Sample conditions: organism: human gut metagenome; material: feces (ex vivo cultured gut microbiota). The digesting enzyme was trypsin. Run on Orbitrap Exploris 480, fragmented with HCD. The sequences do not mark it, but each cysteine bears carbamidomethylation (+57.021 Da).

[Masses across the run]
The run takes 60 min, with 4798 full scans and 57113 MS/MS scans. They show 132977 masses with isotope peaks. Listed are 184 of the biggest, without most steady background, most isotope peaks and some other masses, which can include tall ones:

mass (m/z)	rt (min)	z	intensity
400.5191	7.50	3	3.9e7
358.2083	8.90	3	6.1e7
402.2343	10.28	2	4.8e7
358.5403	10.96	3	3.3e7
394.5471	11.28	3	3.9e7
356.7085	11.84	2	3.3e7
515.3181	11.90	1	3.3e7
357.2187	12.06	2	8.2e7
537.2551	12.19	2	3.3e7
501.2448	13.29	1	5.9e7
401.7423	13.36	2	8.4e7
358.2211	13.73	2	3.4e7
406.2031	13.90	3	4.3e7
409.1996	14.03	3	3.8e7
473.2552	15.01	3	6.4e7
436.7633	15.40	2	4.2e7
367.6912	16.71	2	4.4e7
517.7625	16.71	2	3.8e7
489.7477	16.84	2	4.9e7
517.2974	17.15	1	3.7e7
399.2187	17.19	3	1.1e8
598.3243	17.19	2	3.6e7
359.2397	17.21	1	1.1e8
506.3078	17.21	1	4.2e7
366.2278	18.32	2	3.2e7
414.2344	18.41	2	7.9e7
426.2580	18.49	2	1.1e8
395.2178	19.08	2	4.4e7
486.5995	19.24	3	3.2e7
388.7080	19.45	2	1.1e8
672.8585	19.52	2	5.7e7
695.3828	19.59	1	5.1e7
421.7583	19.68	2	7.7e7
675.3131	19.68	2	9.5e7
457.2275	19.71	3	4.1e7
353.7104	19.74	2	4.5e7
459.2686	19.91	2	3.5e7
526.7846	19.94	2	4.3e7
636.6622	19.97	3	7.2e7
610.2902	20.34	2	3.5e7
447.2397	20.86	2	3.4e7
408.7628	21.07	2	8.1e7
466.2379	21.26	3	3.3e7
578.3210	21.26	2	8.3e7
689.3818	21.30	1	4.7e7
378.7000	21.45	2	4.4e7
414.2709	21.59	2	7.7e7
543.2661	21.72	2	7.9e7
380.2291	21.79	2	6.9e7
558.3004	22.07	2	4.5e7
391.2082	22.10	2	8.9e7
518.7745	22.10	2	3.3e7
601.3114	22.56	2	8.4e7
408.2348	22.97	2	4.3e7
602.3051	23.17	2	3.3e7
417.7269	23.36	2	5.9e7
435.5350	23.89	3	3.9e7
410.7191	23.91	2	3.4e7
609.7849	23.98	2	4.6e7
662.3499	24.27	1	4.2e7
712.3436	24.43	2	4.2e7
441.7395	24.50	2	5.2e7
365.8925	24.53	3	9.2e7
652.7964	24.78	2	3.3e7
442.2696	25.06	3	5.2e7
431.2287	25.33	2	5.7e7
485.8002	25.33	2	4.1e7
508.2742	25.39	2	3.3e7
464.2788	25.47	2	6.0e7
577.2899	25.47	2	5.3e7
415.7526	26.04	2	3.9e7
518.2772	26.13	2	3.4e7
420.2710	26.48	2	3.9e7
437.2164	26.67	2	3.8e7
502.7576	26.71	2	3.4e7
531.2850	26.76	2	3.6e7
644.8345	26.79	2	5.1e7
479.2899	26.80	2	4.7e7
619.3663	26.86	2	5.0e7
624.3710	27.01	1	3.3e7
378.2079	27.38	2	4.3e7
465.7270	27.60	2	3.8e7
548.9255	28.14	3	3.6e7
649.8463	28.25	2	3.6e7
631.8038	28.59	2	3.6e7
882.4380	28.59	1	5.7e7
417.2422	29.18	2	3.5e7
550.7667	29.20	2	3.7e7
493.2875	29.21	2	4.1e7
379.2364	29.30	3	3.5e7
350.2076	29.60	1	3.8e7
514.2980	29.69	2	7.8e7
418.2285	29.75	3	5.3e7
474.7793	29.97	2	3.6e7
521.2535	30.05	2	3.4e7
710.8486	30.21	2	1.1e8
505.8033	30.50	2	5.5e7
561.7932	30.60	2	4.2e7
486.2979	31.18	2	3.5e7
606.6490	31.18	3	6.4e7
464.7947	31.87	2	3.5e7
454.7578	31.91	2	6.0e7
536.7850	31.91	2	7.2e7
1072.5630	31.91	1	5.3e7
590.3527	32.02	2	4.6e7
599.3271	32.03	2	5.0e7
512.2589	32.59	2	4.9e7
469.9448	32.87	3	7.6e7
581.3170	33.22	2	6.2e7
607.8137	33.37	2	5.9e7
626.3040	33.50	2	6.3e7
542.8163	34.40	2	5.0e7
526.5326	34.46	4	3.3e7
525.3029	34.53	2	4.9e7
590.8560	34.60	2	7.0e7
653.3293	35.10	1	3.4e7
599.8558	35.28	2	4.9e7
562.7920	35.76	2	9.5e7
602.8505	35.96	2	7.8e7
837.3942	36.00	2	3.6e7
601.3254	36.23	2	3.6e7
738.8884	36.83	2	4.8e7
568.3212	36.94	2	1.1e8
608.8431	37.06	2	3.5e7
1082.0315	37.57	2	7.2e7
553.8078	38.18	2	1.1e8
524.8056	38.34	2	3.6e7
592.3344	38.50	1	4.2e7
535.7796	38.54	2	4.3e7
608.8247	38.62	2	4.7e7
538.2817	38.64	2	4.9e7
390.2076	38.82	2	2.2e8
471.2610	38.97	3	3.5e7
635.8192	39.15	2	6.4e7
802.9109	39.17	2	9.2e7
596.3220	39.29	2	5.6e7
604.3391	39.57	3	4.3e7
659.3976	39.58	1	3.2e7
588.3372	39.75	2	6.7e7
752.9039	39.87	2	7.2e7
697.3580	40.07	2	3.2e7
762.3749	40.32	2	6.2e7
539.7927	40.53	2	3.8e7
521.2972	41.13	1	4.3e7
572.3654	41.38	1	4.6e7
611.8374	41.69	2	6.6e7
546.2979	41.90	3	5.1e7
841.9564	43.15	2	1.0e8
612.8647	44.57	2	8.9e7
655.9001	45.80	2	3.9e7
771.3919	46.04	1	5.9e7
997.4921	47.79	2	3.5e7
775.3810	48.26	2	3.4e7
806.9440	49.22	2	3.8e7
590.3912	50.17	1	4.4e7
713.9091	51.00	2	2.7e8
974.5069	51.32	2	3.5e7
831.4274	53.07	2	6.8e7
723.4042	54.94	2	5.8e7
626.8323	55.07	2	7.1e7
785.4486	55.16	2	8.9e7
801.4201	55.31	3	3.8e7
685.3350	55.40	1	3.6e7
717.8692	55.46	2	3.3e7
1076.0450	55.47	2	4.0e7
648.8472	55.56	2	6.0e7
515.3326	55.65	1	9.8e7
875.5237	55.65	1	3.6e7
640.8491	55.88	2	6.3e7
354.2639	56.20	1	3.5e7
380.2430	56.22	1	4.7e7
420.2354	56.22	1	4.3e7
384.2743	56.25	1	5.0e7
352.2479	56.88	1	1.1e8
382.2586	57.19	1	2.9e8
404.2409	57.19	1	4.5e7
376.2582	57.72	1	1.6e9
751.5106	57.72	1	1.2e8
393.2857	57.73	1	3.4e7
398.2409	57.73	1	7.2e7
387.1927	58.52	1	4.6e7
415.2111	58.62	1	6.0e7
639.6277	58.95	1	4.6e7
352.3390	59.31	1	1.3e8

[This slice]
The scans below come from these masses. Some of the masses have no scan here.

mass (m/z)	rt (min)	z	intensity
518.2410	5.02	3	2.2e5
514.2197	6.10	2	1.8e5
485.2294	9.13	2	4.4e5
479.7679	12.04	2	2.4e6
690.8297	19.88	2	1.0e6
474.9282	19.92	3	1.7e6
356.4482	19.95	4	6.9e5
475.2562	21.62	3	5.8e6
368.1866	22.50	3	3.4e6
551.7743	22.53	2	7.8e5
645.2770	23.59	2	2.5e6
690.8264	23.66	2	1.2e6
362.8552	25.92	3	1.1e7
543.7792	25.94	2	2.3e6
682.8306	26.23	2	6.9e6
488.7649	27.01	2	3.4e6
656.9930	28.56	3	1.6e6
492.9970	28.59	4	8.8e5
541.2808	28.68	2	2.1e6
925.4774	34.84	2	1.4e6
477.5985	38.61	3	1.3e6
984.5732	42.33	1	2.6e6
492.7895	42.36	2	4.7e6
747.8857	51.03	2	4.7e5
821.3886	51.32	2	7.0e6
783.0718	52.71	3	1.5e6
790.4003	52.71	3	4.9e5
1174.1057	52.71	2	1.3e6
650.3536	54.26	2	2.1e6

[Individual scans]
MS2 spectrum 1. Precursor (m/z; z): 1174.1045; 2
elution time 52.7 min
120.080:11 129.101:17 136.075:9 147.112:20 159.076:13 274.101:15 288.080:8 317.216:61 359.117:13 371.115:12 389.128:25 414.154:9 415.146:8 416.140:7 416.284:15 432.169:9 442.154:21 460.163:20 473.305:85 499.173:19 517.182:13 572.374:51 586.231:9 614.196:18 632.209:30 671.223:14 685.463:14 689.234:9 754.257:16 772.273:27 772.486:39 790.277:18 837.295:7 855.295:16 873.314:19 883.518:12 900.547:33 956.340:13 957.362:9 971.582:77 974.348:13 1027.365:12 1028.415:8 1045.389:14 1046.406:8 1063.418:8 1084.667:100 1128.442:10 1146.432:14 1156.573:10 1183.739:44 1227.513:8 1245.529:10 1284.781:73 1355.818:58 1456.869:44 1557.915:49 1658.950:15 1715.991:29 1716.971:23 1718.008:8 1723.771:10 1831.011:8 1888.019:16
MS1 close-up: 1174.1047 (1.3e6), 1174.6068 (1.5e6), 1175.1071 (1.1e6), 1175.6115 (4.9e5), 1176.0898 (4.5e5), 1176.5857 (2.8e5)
Peptide call: TGDDAGDGTTTATVLAQSIVGVGLK (99%)
Peak assignments: y1-H2O+ at 129.10 | y1+ at 147.11 | b2+ at 159.08 | b3+ at 274.10 | internal GDD at 288.08 | y3+ at 317.22 | internal GDDA at 359.12 | b4-H2O+ at 371.12 | b4+ at 389.13 | y4+ at 416.28 | a5+ at 432.17 | b5-H2O+ at 442.15 | b5+ at 460.16 | y5+ at 473.31 | b6-H2O+ at 499.17 | b6+ at 517.18 | y6+ at 572.37 | b7-H2O+ at 614.20 | b7+ at 632.21 | b8-H2O+ at 671.22 | y7+ at 685.46 | b8+ at 689.23 | b9-H2O+ at 772.27 | y8+ at 772.49 | b9+ at 790.28 | b10-H2O+ at 873.31 | y9-NH3+ at 883.52 | y9+ at 900.55 | y10+ at 971.58 | b12-H2O+ at 1045.39 | b12+ at 1063.42 | y11+ at 1084.67 | y12+ at 1183.74 | b14-H2O+ at 1245.53 | y13+ at 1284.78 | y14+ at 1355.82 | y15+ at 1456.87 | y16+ at 1557.92 | y17+ at 1658.95 | y18+ at 1715.99 | y19+ at 1831.01 | y20+ at 1888.02

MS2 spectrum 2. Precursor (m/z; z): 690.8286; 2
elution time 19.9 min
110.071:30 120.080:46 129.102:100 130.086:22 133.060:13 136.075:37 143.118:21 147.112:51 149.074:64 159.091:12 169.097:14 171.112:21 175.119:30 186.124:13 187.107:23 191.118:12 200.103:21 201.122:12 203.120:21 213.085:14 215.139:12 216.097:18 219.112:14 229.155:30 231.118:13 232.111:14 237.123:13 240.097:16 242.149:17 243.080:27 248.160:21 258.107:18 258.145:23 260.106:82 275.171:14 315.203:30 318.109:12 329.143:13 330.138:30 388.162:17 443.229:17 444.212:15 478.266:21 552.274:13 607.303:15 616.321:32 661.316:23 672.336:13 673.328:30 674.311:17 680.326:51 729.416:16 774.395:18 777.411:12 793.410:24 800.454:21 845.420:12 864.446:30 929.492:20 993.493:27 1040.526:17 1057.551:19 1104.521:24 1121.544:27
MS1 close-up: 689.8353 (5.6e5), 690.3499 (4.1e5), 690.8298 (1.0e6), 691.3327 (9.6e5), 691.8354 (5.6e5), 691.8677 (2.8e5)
Peptide call: MQQEALGM(+15.99)VETK (99%)
Peak assignments: y1-H2O+ at 129.10 | y1-NH3+ at 130.09 | y1+ at 147.11 | a2+ at 232.11 | internal ALG at 242.15 | b2-NH3+ at 243.08 | y2+ at 248.16 | b2+ at 260.11 | internal QEA at 329.14 | b3+ at 388.16 | y10-H2O++ at 552.27 | y6+ at 680.33 | y7-CH4SO+ at 729.42 | y7+ at 793.41 | y8-CH4SO+ at 800.45 | y8+ at 864.45 | y9-CH4SO+ at 929.49 | y9+ at 993.49 | y10-CH4SO+ at 1057.55 | y10-NH3+ at 1104.52 | y10+ at 1121.54

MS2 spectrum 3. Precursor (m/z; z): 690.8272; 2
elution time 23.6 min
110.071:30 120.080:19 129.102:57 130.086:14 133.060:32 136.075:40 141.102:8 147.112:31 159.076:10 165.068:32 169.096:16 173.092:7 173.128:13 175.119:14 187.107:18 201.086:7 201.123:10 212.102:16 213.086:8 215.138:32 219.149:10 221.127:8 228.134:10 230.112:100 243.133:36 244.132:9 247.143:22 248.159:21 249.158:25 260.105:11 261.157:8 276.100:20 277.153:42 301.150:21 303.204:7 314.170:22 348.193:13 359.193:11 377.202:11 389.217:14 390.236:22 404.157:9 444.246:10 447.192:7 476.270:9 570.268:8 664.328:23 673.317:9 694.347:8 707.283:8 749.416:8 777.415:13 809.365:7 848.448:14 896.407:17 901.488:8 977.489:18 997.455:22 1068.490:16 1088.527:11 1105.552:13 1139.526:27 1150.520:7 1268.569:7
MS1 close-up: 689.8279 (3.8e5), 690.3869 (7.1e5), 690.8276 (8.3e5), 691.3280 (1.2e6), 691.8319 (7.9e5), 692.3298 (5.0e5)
Peptide call: M(+15.99)QQEALGMVETK (99%)
Peak assignments: y1-H2O+ at 129.10 | y1-NH3+ at 130.09 | y1+ at 147.11 | b2-CH4SO+ at 212.10 | y2+ at 248.16 | b2+ at 276.10 | internal EAL at 314.17 | y3-H2O+ at 359.19 | y3+ at 377.20 | b3+ at 404.16 | y4+ at 476.27 | y6+ at 664.33 | y7+ at 777.42 | y8+ at 848.45 | y9+ at 977.49 | y10-NH3+ at 1088.53 | y10+ at 1105.55

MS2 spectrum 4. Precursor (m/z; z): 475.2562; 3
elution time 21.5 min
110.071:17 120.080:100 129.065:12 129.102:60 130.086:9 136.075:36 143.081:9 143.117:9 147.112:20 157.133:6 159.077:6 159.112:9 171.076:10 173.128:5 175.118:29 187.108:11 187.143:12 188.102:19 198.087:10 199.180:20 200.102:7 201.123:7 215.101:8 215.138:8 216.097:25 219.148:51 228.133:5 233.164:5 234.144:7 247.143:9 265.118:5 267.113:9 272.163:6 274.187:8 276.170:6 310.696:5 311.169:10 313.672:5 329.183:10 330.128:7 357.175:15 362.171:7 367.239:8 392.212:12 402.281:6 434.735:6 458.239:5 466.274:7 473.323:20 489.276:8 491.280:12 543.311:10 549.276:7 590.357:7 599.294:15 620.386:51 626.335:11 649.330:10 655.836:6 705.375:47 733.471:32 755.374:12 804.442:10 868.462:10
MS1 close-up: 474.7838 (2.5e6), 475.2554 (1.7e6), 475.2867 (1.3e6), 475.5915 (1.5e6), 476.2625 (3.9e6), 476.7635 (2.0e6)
Peptide call: IIDN(+0.98)VLEHGKER (85%); alternatively another sequence or form (15%)
Peak assignments: Imm-H at 110.07 | y1+ at 175.12 | a2+ at 199.18 | y5++ at 313.67 | y7++ at 434.74 | y4+ at 489.28 | y10++ at 599.29 | y5+ at 626.34 | y11++ at 655.84 | y6+ at 755.37 | y7+ at 868.46

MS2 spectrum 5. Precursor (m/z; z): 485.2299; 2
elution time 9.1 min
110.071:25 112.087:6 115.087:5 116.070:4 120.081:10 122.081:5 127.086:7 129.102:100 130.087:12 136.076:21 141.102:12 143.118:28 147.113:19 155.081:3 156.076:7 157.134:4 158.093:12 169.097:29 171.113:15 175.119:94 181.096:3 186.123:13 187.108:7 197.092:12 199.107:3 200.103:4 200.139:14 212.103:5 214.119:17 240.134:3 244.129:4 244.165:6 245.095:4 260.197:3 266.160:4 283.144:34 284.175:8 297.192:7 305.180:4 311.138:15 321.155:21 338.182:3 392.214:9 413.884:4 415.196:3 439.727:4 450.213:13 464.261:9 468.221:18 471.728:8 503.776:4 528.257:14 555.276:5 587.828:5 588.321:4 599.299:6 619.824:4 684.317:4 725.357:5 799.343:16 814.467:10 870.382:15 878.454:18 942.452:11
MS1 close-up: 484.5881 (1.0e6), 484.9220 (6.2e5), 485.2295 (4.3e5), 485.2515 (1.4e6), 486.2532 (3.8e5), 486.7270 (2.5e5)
Peptide call: VADEYSGTK (99%)
Peak assignments: y1-H2O+ at 129.10 | y1-NH3+ at 130.09 | Imm-Y at 136.08 | a2+ at 143.12 | y1+ at 147.11 | b2+ at 171.11 | y3+ at 305.18 | y4+ at 392.21 | y5+ at 555.28 | y6+ at 684.32 | y7+ at 799.34 | y8+ at 870.38

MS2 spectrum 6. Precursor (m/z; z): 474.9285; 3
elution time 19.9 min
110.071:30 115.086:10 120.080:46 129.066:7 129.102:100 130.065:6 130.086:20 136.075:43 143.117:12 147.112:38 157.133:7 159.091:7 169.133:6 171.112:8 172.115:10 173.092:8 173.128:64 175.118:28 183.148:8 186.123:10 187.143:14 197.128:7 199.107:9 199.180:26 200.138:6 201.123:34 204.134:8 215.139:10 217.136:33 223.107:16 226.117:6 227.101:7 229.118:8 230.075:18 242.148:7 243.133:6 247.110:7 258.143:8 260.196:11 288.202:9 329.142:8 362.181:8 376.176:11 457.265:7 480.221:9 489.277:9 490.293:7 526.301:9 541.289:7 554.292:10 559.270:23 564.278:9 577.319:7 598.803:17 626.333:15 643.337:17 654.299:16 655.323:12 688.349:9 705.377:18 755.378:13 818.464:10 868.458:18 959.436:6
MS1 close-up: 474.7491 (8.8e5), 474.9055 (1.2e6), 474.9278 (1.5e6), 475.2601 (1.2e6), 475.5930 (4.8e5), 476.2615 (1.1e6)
Against scan 4, the neutral mass is about 0.98 Da lighter. Recurring here: that scan's y1+, y4+, y5+, y6+ and y7+. Shifted by that mass, divided by the ion's charge: scan 4's y10++ to 598.80.
Peptide call: IIDNVLEHGKER (98%)
Peak assignments: Imm-H at 110.07 | y1+ at 175.12 | a2+ at 199.18 | y4+ at 489.28 | y9++ at 541.29 | y10++ at 598.80 | y5+ at 626.33 | y6+ at 755.38 | y7+ at 868.46

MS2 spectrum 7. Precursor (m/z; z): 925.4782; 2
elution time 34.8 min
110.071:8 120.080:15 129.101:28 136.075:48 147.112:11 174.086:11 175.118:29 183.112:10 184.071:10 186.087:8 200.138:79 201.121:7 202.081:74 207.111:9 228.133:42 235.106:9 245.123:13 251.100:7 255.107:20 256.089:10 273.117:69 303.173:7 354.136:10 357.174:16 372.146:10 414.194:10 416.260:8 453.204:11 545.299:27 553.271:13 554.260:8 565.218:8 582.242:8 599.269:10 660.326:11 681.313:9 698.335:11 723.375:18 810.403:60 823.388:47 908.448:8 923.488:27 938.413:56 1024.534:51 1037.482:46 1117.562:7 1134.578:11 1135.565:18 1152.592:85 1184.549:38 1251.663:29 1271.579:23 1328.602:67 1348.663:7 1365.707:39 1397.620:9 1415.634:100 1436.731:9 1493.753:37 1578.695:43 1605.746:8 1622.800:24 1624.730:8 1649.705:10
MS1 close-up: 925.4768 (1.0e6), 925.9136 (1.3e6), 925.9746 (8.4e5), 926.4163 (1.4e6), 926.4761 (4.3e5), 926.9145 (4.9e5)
Peptide call: no peptide assigned

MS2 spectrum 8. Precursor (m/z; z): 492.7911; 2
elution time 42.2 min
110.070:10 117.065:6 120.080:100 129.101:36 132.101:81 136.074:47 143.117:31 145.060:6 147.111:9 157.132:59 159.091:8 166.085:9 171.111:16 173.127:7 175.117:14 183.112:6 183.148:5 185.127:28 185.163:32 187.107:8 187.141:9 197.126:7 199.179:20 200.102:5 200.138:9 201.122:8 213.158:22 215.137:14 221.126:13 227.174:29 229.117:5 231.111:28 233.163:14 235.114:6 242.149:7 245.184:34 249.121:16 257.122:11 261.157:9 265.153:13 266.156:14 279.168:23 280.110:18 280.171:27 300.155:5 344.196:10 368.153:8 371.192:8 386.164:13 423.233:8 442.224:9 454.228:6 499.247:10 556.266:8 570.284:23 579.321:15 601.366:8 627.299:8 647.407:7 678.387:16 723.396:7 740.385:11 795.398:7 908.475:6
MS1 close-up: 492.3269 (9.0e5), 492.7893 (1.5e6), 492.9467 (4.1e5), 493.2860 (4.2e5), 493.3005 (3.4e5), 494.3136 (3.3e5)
Peptide call: AIEGAQIGIL (99%)
Peak assignments: y1+ at 132.10 | a2+ at 157.13 | b2+ at 185.13 | y2-H2O+ at 227.17 | y2+ at 245.18 | internal GAQ at 257.12 | internal IEG at 300.16 | b4+ at 371.19 | internal EGAQ at 386.16 | b5+ at 442.22 | b6+ at 570.28 | b8+ at 740.39

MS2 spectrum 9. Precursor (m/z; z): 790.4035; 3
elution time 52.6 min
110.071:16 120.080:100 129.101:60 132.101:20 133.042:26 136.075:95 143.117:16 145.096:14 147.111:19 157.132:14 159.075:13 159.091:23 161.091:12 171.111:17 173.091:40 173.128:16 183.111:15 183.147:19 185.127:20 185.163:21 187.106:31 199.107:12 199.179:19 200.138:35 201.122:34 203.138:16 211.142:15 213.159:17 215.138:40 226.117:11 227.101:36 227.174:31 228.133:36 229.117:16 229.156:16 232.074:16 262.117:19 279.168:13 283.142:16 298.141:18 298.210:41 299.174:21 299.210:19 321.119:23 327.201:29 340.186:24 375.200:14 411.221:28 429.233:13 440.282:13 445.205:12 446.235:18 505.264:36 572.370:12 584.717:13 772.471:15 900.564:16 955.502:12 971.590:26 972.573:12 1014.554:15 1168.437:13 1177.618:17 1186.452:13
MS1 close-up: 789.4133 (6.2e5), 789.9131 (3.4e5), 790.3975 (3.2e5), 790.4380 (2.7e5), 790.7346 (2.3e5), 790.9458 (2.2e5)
Peptide call: TGDDAGDGTTTATVLAQSIVGVGLK and a sodium ion in place of a proton (+21.982 Da), position not fixed by the fragments (40%); alternatively another sequence or form (60%)
Peak assignments: y1-H2O+ at 129.10 | y1+ at 147.11 | b2+ at 159.08 | y6+ at 572.37 | y8+ at 772.47 | y9+ at 900.56 | y20++ at 955.50 | y10+ at 971.59 | b13-H2O+ at 1168.44 | b13+ at 1186.45

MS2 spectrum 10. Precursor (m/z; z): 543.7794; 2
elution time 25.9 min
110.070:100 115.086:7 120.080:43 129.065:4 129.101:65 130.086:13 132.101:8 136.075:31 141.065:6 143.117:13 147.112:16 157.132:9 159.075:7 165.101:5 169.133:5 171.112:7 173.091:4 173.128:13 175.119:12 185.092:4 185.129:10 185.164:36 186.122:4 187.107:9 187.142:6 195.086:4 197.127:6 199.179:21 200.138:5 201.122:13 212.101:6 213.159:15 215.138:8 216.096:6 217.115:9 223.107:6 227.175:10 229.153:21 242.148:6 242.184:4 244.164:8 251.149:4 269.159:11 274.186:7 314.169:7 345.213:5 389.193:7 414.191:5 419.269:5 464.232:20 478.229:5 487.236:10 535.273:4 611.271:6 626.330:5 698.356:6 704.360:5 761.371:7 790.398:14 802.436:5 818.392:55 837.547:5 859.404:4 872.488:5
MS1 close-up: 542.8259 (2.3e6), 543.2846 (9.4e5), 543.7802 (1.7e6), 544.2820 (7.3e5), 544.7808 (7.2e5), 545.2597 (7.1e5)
Peptide call: MTRPAFGGHL (98%)
Peak assignments: Imm-H at 110.07 | Imm-F at 120.08 | y1+ at 132.10 | y2-H2O+ at 251.15 | y2+ at 269.16 | b3+ at 389.19 | b9++ at 478.23 | y7+ at 698.36 | b7+ at 761.37 | a8+ at 790.40 | b8+ at 818.39

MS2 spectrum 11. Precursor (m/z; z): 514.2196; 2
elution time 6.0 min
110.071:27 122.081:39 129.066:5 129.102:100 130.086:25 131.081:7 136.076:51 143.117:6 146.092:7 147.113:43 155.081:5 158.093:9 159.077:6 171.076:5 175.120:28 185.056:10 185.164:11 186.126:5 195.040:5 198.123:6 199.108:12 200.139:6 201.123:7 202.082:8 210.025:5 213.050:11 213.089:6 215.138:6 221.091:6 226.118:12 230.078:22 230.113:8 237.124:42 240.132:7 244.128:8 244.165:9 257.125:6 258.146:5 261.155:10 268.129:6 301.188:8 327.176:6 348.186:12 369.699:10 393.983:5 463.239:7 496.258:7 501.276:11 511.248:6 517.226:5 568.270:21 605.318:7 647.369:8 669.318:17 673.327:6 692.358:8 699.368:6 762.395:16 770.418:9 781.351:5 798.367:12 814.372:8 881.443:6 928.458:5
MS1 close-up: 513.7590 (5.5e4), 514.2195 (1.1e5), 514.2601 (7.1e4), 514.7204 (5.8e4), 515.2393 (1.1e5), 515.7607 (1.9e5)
Peptide call: DNETGYSNK (99%)
Peak assignments: y1-H2O+ at 129.10 | y1-NH3+ at 130.09 | Imm-Y at 136.08 | y1+ at 147.11 | a2+ at 202.08 | b2-NH3+ at 213.05 | b2+ at 230.08 | y2-NH3+ at 244.13 | y2+ at 261.16 | y3+ at 348.19 | y4+ at 511.25 | y5+ at 568.27 | y6+ at 669.32 | y7+ at 798.37

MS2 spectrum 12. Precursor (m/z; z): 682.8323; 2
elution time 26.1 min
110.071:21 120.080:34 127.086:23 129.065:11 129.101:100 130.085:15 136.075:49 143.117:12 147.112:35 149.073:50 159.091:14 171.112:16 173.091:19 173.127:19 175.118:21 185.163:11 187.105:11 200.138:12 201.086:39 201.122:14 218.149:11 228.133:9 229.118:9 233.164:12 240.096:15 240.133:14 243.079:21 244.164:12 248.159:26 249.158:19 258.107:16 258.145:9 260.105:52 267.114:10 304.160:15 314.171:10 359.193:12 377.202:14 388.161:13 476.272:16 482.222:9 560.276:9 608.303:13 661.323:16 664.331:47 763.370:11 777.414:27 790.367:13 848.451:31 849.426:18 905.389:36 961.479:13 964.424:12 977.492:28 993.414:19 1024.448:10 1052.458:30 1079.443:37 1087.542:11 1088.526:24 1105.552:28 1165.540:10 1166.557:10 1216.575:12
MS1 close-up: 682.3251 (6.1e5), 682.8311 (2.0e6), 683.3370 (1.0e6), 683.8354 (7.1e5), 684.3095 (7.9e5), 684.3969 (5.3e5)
Relative to scan 3, this peptide measures about 15.99 Da lighter. The peaks in common include that scan's y2+, y3+, y4+, y6+, y7+, y8+, y9+ and y10+. Moved by the same mass: that scan's b2+ to 260.11, b3+ to 388.16.
Peptide call: MQQEALGMVETK (99%)
Peak assignments: y1-H2O+ at 129.10 | y1-NH3+ at 130.09 | y1+ at 147.11 | b2-NH3+ at 243.08 | y2+ at 248.16 | b2+ at 260.11 | internal EAL at 314.17 | y3-H2O+ at 359.19 | y3+ at 377.20 | b3+ at 388.16 | y4+ at 476.27 | y11-H2O++ at 608.30 | y6+ at 664.33 | y7+ at 777.41 | y8+ at 848.45 | y9+ at 977.49 | y10-H2O+ at 1087.54 | y10-NH3+ at 1088.53 | y10+ at 1105.55 | y11-NH3+ at 1216.58

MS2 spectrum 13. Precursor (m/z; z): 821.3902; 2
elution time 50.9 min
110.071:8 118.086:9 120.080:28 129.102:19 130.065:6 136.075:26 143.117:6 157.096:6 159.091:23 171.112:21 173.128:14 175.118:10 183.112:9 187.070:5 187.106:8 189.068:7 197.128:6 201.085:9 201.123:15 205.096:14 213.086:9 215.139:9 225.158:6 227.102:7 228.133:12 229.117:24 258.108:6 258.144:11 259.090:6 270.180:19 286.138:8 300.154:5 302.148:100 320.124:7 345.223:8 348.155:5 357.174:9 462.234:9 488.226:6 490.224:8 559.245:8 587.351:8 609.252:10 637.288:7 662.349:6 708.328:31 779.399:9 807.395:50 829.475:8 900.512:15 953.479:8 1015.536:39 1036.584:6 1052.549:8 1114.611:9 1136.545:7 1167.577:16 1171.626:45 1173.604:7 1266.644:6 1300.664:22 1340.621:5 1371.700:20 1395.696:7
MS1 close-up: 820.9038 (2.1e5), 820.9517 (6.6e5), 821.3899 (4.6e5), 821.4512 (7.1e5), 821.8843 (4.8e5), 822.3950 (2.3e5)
Peptide call: VVHGEDAVPYSWPW (90%)
Peak assignments: Imm-H at 110.07 | Imm-Y at 136.08 | Imm-W at 159.09 | y1+ at 205.10 | internal DAV at 286.14 | y2+ at 302.15 | internal PYS at 348.16 | y3+ at 488.23 | b6+ at 637.29 | b7+ at 708.33 | a8+ at 779.40 | b8+ at 807.40 | b12+ at 1340.62

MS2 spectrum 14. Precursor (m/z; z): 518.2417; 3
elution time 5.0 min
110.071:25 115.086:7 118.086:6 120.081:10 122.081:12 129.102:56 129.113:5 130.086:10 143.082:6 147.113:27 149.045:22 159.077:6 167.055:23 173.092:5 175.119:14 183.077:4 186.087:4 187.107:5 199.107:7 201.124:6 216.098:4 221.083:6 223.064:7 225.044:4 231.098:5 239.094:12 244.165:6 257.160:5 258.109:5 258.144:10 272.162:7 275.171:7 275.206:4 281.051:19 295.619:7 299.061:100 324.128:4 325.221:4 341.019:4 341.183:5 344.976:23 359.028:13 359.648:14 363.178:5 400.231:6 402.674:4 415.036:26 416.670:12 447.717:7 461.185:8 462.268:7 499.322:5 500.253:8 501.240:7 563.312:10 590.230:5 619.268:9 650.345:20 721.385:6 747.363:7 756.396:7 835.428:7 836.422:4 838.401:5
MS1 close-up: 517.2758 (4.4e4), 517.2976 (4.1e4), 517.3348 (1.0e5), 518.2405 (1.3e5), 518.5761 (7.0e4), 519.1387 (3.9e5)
Peptide call: HADHEQNASTSTVR (99%)
Peak assignments: Imm-H at 110.07 | Imm-R at 129.11 | y1+ at 175.12 | b4++ at 231.10 | y2-NH3+ at 257.16 | b5++ at 295.62 | b3+ at 324.13 | b6++ at 359.65 | b7++ at 416.67 | b4+ at 461.19 | y4+ at 462.27 | y5+ at 563.31 | b5+ at 590.23 | y6+ at 650.35 | y7+ at 721.39 | y8+ at 835.43

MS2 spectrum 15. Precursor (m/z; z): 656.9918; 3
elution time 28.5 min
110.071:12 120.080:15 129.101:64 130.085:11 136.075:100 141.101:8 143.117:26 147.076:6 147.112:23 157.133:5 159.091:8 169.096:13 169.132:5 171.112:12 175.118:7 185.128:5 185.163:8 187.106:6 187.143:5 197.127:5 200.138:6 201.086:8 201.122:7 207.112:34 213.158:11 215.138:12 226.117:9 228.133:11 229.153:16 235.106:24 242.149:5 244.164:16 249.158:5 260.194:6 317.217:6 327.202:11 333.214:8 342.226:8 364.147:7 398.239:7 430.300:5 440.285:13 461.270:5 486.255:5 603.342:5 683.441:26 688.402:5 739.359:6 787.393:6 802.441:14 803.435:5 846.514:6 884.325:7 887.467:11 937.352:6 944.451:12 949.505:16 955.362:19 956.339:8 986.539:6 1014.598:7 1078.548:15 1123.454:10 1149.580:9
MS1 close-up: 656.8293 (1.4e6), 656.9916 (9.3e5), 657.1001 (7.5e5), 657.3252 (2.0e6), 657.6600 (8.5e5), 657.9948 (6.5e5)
Peptide call: EMWHGENAPAYPTKLPK (90%)
Peak assignments: Imm-H at 110.07 | y1-H2O+ at 129.10 | y1-NH3+ at 130.09 | Imm-Y at 136.08 | y1+ at 147.11 | Imm-W at 159.09 | y2+ at 244.16 | internal PTK at 327.20 | y6-H2O++ at 333.21 | y6++ at 342.23 | internal PTKL at 440.29 | y6+ at 683.44 | y7+ at 846.51 | b7+ at 884.33 | b8-H2O+ at 937.35 | b8+ at 955.36 | y9+ at 1014.60 | b10+ at 1123.45

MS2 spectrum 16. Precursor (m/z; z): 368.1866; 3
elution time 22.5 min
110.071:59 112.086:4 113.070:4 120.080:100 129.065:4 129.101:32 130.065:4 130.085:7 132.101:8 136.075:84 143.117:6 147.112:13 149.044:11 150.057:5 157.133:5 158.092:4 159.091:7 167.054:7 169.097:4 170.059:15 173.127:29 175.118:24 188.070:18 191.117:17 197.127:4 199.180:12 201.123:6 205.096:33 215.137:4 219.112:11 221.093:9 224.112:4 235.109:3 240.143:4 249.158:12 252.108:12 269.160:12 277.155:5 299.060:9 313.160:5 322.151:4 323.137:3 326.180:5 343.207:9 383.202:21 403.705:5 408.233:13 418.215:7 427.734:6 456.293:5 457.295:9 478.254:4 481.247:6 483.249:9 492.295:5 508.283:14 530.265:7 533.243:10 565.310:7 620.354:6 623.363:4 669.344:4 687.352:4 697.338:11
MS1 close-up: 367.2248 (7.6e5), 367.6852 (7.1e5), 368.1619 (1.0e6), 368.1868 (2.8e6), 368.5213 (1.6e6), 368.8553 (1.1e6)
Peptide call: M(+15.99)TRPAFGGHL (85%); alternatively another sequence or form (15%)
Peak assignments: Imm-H at 110.07 | Imm-R-NH3 at 112.09 | Imm-F at 120.08 | y1+ at 132.10 | a2+ at 221.09 | internal GGH at 252.11 | y2+ at 269.16 | y3+ at 326.18 | y4+ at 383.20 | y8++ at 427.73 | y9++ at 478.25 | y5+ at 530.27

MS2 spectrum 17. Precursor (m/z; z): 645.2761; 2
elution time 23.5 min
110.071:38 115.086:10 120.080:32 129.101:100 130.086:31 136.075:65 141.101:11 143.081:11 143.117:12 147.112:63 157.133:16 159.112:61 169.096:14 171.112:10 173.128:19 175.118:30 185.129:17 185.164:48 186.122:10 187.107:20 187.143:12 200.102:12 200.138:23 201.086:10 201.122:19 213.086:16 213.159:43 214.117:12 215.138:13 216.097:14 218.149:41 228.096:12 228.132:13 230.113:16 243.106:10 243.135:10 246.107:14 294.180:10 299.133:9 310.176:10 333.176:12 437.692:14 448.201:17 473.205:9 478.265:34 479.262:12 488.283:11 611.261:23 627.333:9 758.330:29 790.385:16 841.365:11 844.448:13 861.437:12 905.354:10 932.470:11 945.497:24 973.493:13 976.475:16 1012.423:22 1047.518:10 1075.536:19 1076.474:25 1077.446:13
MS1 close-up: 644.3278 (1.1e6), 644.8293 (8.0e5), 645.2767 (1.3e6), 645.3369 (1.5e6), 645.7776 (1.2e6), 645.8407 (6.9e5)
Peptide call: GGVGNM(+15.99)FYDDAK (99%)
Peak assignments: Imm-F at 120.08 | y1-H2O+ at 129.10 | y1-NH3+ at 130.09 | Imm-Y at 136.08 | y1+ at 147.11 | a3+ at 186.12 | y2-H2O+ at 200.14 | y2-NH3+ at 201.12 | b3+ at 214.12 | y2+ at 218.15 | y3+ at 333.18 | y4+ at 448.20 | y5+ at 611.26 | y6+ at 758.33 | y7-CH4SO+ at 841.37 | y7+ at 905.35
Probably mixed in: SGTVTNEIGNAVK, 2+, precursor 645.34. Ions: b3+ at 246.11 | y5+ at 488.28 | y8+ at 844.45 | y9+ at 945.50

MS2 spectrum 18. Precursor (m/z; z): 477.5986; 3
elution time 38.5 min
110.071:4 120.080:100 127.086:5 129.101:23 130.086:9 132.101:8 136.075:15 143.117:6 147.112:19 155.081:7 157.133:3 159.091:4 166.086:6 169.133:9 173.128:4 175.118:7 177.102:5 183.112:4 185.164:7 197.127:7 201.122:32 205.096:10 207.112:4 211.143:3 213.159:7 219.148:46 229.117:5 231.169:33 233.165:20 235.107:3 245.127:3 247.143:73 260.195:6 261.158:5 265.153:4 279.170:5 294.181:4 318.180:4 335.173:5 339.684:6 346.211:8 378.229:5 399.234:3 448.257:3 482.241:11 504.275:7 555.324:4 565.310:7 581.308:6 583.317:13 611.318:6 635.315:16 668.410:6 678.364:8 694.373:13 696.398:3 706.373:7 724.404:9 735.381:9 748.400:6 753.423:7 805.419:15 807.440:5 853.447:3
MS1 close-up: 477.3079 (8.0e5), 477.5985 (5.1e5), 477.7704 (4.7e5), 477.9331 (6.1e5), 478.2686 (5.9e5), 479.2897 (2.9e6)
Peptide call: LREPSLGPVFGMK (99%)
Peak assignments: Imm-F at 120.08 | b2-NH3++ at 127.09 | y1-H2O+ at 129.10 | y1-NH3+ at 130.09 | y1+ at 147.11 | y3+ at 335.17 | y6++ at 339.68 | b3+ at 399.23 | y4+ at 482.24 | a5+ at 555.32 | b5-H2O+ at 565.31 | y5+ at 581.31 | b5+ at 583.32 | a6+ at 668.41 | y6+ at 678.36 | b6+ at 696.40 | y7+ at 735.38 | b7+ at 753.42

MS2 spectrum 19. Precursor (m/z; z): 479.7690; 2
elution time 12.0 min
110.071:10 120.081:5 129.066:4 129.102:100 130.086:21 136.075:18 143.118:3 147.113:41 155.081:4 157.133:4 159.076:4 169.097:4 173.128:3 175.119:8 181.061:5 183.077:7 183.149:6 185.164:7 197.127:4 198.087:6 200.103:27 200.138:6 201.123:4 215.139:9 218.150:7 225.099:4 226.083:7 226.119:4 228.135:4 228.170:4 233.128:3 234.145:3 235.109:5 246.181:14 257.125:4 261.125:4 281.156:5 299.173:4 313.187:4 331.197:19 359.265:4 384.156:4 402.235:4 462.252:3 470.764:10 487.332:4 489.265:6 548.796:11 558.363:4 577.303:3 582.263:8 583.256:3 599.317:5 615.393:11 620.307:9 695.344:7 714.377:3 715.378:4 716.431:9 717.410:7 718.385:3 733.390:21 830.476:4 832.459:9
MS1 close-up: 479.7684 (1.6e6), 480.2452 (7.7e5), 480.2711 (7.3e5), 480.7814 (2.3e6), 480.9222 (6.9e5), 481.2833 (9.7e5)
Peptide call: QNTGAQLVK (99%)
Peak assignments: y1-H2O+ at 129.10 | y1-NH3+ at 130.09 | y1+ at 147.11 | b2-H2O+ at 225.10 | b2-NH3+ at 226.08 | y2-H2O+ at 228.17 | y2+ at 246.18 | internal GAQ at 257.13 | internal AQL at 313.19 | y3+ at 359.27 | b4-NH3+ at 384.16 | p-H2O++ at 470.76 | y4+ at 487.33 | y5+ at 558.36 | b6-H2O+ at 582.26 | b6-NH3+ at 583.26 | y6+ at 615.39 | b7-H2O+ at 695.34 | y7+ at 716.43 | y8+ at 830.48

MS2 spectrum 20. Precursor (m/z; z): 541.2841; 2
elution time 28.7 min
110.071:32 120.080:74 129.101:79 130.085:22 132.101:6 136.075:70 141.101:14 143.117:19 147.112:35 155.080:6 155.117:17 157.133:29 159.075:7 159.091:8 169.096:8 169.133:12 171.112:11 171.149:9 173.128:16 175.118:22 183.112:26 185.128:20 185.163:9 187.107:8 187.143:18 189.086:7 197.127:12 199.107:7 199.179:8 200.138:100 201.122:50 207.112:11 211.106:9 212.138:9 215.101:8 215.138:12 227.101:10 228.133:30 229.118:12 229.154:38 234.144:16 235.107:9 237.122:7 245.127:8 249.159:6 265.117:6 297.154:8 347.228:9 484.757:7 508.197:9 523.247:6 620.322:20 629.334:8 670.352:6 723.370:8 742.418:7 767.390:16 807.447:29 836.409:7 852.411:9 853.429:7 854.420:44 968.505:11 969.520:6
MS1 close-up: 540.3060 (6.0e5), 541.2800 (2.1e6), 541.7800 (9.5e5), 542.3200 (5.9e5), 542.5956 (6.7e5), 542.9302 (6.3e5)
Peptide call: NLSFGTDISK (90%)
Peak assignments: Imm-F at 120.08 | y1-H2O+ at 129.10 | y1-NH3+ at 130.09 | y1+ at 147.11 | a2+ at 200.14 | b2-NH3+ at 211.11 | b2+ at 228.13 | y2+ at 234.14 | b3-H2O+ at 297.15 | y3+ at 347.23 | y6+ at 620.32 | y7+ at 767.39 | y8-H2O+ at 836.41 | y8+ at 854.42

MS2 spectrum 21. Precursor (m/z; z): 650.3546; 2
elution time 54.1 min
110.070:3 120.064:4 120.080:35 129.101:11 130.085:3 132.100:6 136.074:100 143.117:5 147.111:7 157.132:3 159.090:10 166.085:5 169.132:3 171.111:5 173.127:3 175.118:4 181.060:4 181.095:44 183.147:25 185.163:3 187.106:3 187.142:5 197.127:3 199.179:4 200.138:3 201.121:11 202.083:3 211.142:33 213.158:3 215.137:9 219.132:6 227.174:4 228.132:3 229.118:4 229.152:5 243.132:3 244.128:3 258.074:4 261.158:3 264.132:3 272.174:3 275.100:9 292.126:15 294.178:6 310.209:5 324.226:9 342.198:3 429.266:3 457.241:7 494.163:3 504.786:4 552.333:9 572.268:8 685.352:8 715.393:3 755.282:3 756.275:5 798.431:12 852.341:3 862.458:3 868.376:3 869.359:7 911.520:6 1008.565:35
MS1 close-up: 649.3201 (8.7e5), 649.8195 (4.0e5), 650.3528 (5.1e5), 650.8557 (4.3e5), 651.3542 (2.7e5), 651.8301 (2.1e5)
Peptide call: YQPLLLDYFK (99%)
Peak assignments: Imm-F at 120.08 | y1-H2O+ at 129.10 | y1-NH3+ at 130.09 | Imm-Y at 136.07 | y1+ at 147.11 | internal PL-CO at 183.15 | internal LL-CO at 199.18 | internal LD-CO at 201.12 | internal PL at 211.14 | internal LL at 227.17 | internal LD at 229.12 | a2+ at 264.13 | b2-NH3+ at 275.10 | b2+ at 292.13 | y2+ at 294.18 | internal PLL at 324.23 | internal LLD at 342.20 | y3+ at 457.24 | y8++ at 504.79 | internal PLLLD at 552.33 | y4+ at 572.27 | y5+ at 685.35 | internal PLLLDY at 715.39 | y6+ at 798.43 | y7+ at 911.52 | y8+ at 1008.57

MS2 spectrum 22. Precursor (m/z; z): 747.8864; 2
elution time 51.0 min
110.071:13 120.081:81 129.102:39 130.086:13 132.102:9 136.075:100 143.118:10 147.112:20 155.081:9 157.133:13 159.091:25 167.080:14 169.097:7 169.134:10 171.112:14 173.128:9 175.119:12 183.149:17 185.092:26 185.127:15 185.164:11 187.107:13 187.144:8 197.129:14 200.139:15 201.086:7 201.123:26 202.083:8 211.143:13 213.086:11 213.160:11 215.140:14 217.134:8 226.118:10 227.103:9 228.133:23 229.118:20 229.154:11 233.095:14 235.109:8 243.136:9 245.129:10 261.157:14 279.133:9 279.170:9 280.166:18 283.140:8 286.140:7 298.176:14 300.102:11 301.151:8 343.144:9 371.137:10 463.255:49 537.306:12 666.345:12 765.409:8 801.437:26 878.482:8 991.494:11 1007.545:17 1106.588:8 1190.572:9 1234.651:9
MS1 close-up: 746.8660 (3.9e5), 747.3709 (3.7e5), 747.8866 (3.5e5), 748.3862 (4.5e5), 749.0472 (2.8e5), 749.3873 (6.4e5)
Peptide call: EMGAVELVEYLNK (90%)
Peak assignments: y1-H2O+ at 129.10 | y1-NH3+ at 130.09 | Imm-Y at 136.08 | y1+ at 147.11 | internal GAV at 228.13 | a2+ at 233.10 | y2+ at 261.16 | b3-H2O+ at 300.10 | b4-H2O+ at 371.14 | y4+ at 537.31 | y5+ at 666.35 | y6+ at 765.41 | y7+ at 878.48 | y8+ at 1007.55 | y9+ at 1106.59 | y11+ at 1234.65

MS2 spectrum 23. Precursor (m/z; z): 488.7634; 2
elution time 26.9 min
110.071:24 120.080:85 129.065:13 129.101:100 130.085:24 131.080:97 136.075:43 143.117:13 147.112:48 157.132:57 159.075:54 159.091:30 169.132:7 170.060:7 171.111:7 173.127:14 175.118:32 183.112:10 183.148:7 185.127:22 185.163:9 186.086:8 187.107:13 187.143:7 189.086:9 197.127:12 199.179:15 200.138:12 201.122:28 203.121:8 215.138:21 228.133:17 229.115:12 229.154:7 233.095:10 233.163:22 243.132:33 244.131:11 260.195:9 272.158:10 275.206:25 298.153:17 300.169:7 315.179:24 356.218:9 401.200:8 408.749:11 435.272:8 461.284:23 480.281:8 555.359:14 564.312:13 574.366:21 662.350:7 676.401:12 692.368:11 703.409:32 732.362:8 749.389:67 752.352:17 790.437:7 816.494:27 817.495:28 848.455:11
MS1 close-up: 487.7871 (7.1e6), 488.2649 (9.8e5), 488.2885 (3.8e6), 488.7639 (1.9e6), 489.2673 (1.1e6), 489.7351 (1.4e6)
Peptide call: GAVGQEFLR (99%)
Peak assignments: Imm-F at 120.08 | b2+ at 129.07 | y1+ at 175.12 | a3+ at 200.14 | b3+ at 228.13 | y3+ at 435.27 | y4+ at 564.31 | y5+ at 692.37 | y6-NH3+ at 732.36 | y6+ at 749.39 | y7+ at 848.46

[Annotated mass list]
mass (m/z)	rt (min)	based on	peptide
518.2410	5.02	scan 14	HADHEQNASTSTVR
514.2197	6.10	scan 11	DNETGYSNK
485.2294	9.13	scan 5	VADEYSGTK
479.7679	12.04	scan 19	QNTGAQLVK
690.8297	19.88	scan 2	MQQEALGM(+15.99)VETK
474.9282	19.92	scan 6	IIDNVLEHGKER
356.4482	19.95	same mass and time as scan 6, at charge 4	IIDNVLEHGKER
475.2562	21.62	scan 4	IIDN(+0.98)VLEHGKER
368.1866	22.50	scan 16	M(+15.99)TRPAFGGHL
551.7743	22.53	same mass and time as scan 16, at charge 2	M(+15.99)TRPAFGGHL
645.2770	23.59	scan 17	GGVGNM(+15.99)FYDDAK
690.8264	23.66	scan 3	M(+15.99)QQEALGMVETK
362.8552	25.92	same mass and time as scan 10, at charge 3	MTRPAFGGHL
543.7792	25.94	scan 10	MTRPAFGGHL
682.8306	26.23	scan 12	MQQEALGMVETK
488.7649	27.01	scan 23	GAVGQEFLR
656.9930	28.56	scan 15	EMWHGENAPAYPTKLPK
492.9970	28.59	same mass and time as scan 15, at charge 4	EMWHGENAPAYPTKLPK
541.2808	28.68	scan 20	NLSFGTDISK
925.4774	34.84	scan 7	unknown
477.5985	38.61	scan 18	LREPSLGPVFGMK
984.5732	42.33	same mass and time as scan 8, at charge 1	AIEGAQIGIL
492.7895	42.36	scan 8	AIEGAQIGIL
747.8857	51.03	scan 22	EMGAVELVEYLNK
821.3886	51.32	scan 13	VVHGEDAVPYSWPW
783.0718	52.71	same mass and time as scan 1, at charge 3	TGDDAGDGTTTATVLAQSIVGVGLK
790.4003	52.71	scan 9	TGDDAGDGTTTATVLAQSIVGVGLK with a sodium ion in place of a proton (+21.982 Da); the site is not settled (only a guess)
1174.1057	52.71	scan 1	TGDDAGDGTTTATVLAQSIVGVGLK
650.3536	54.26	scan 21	YQPLLLDYFK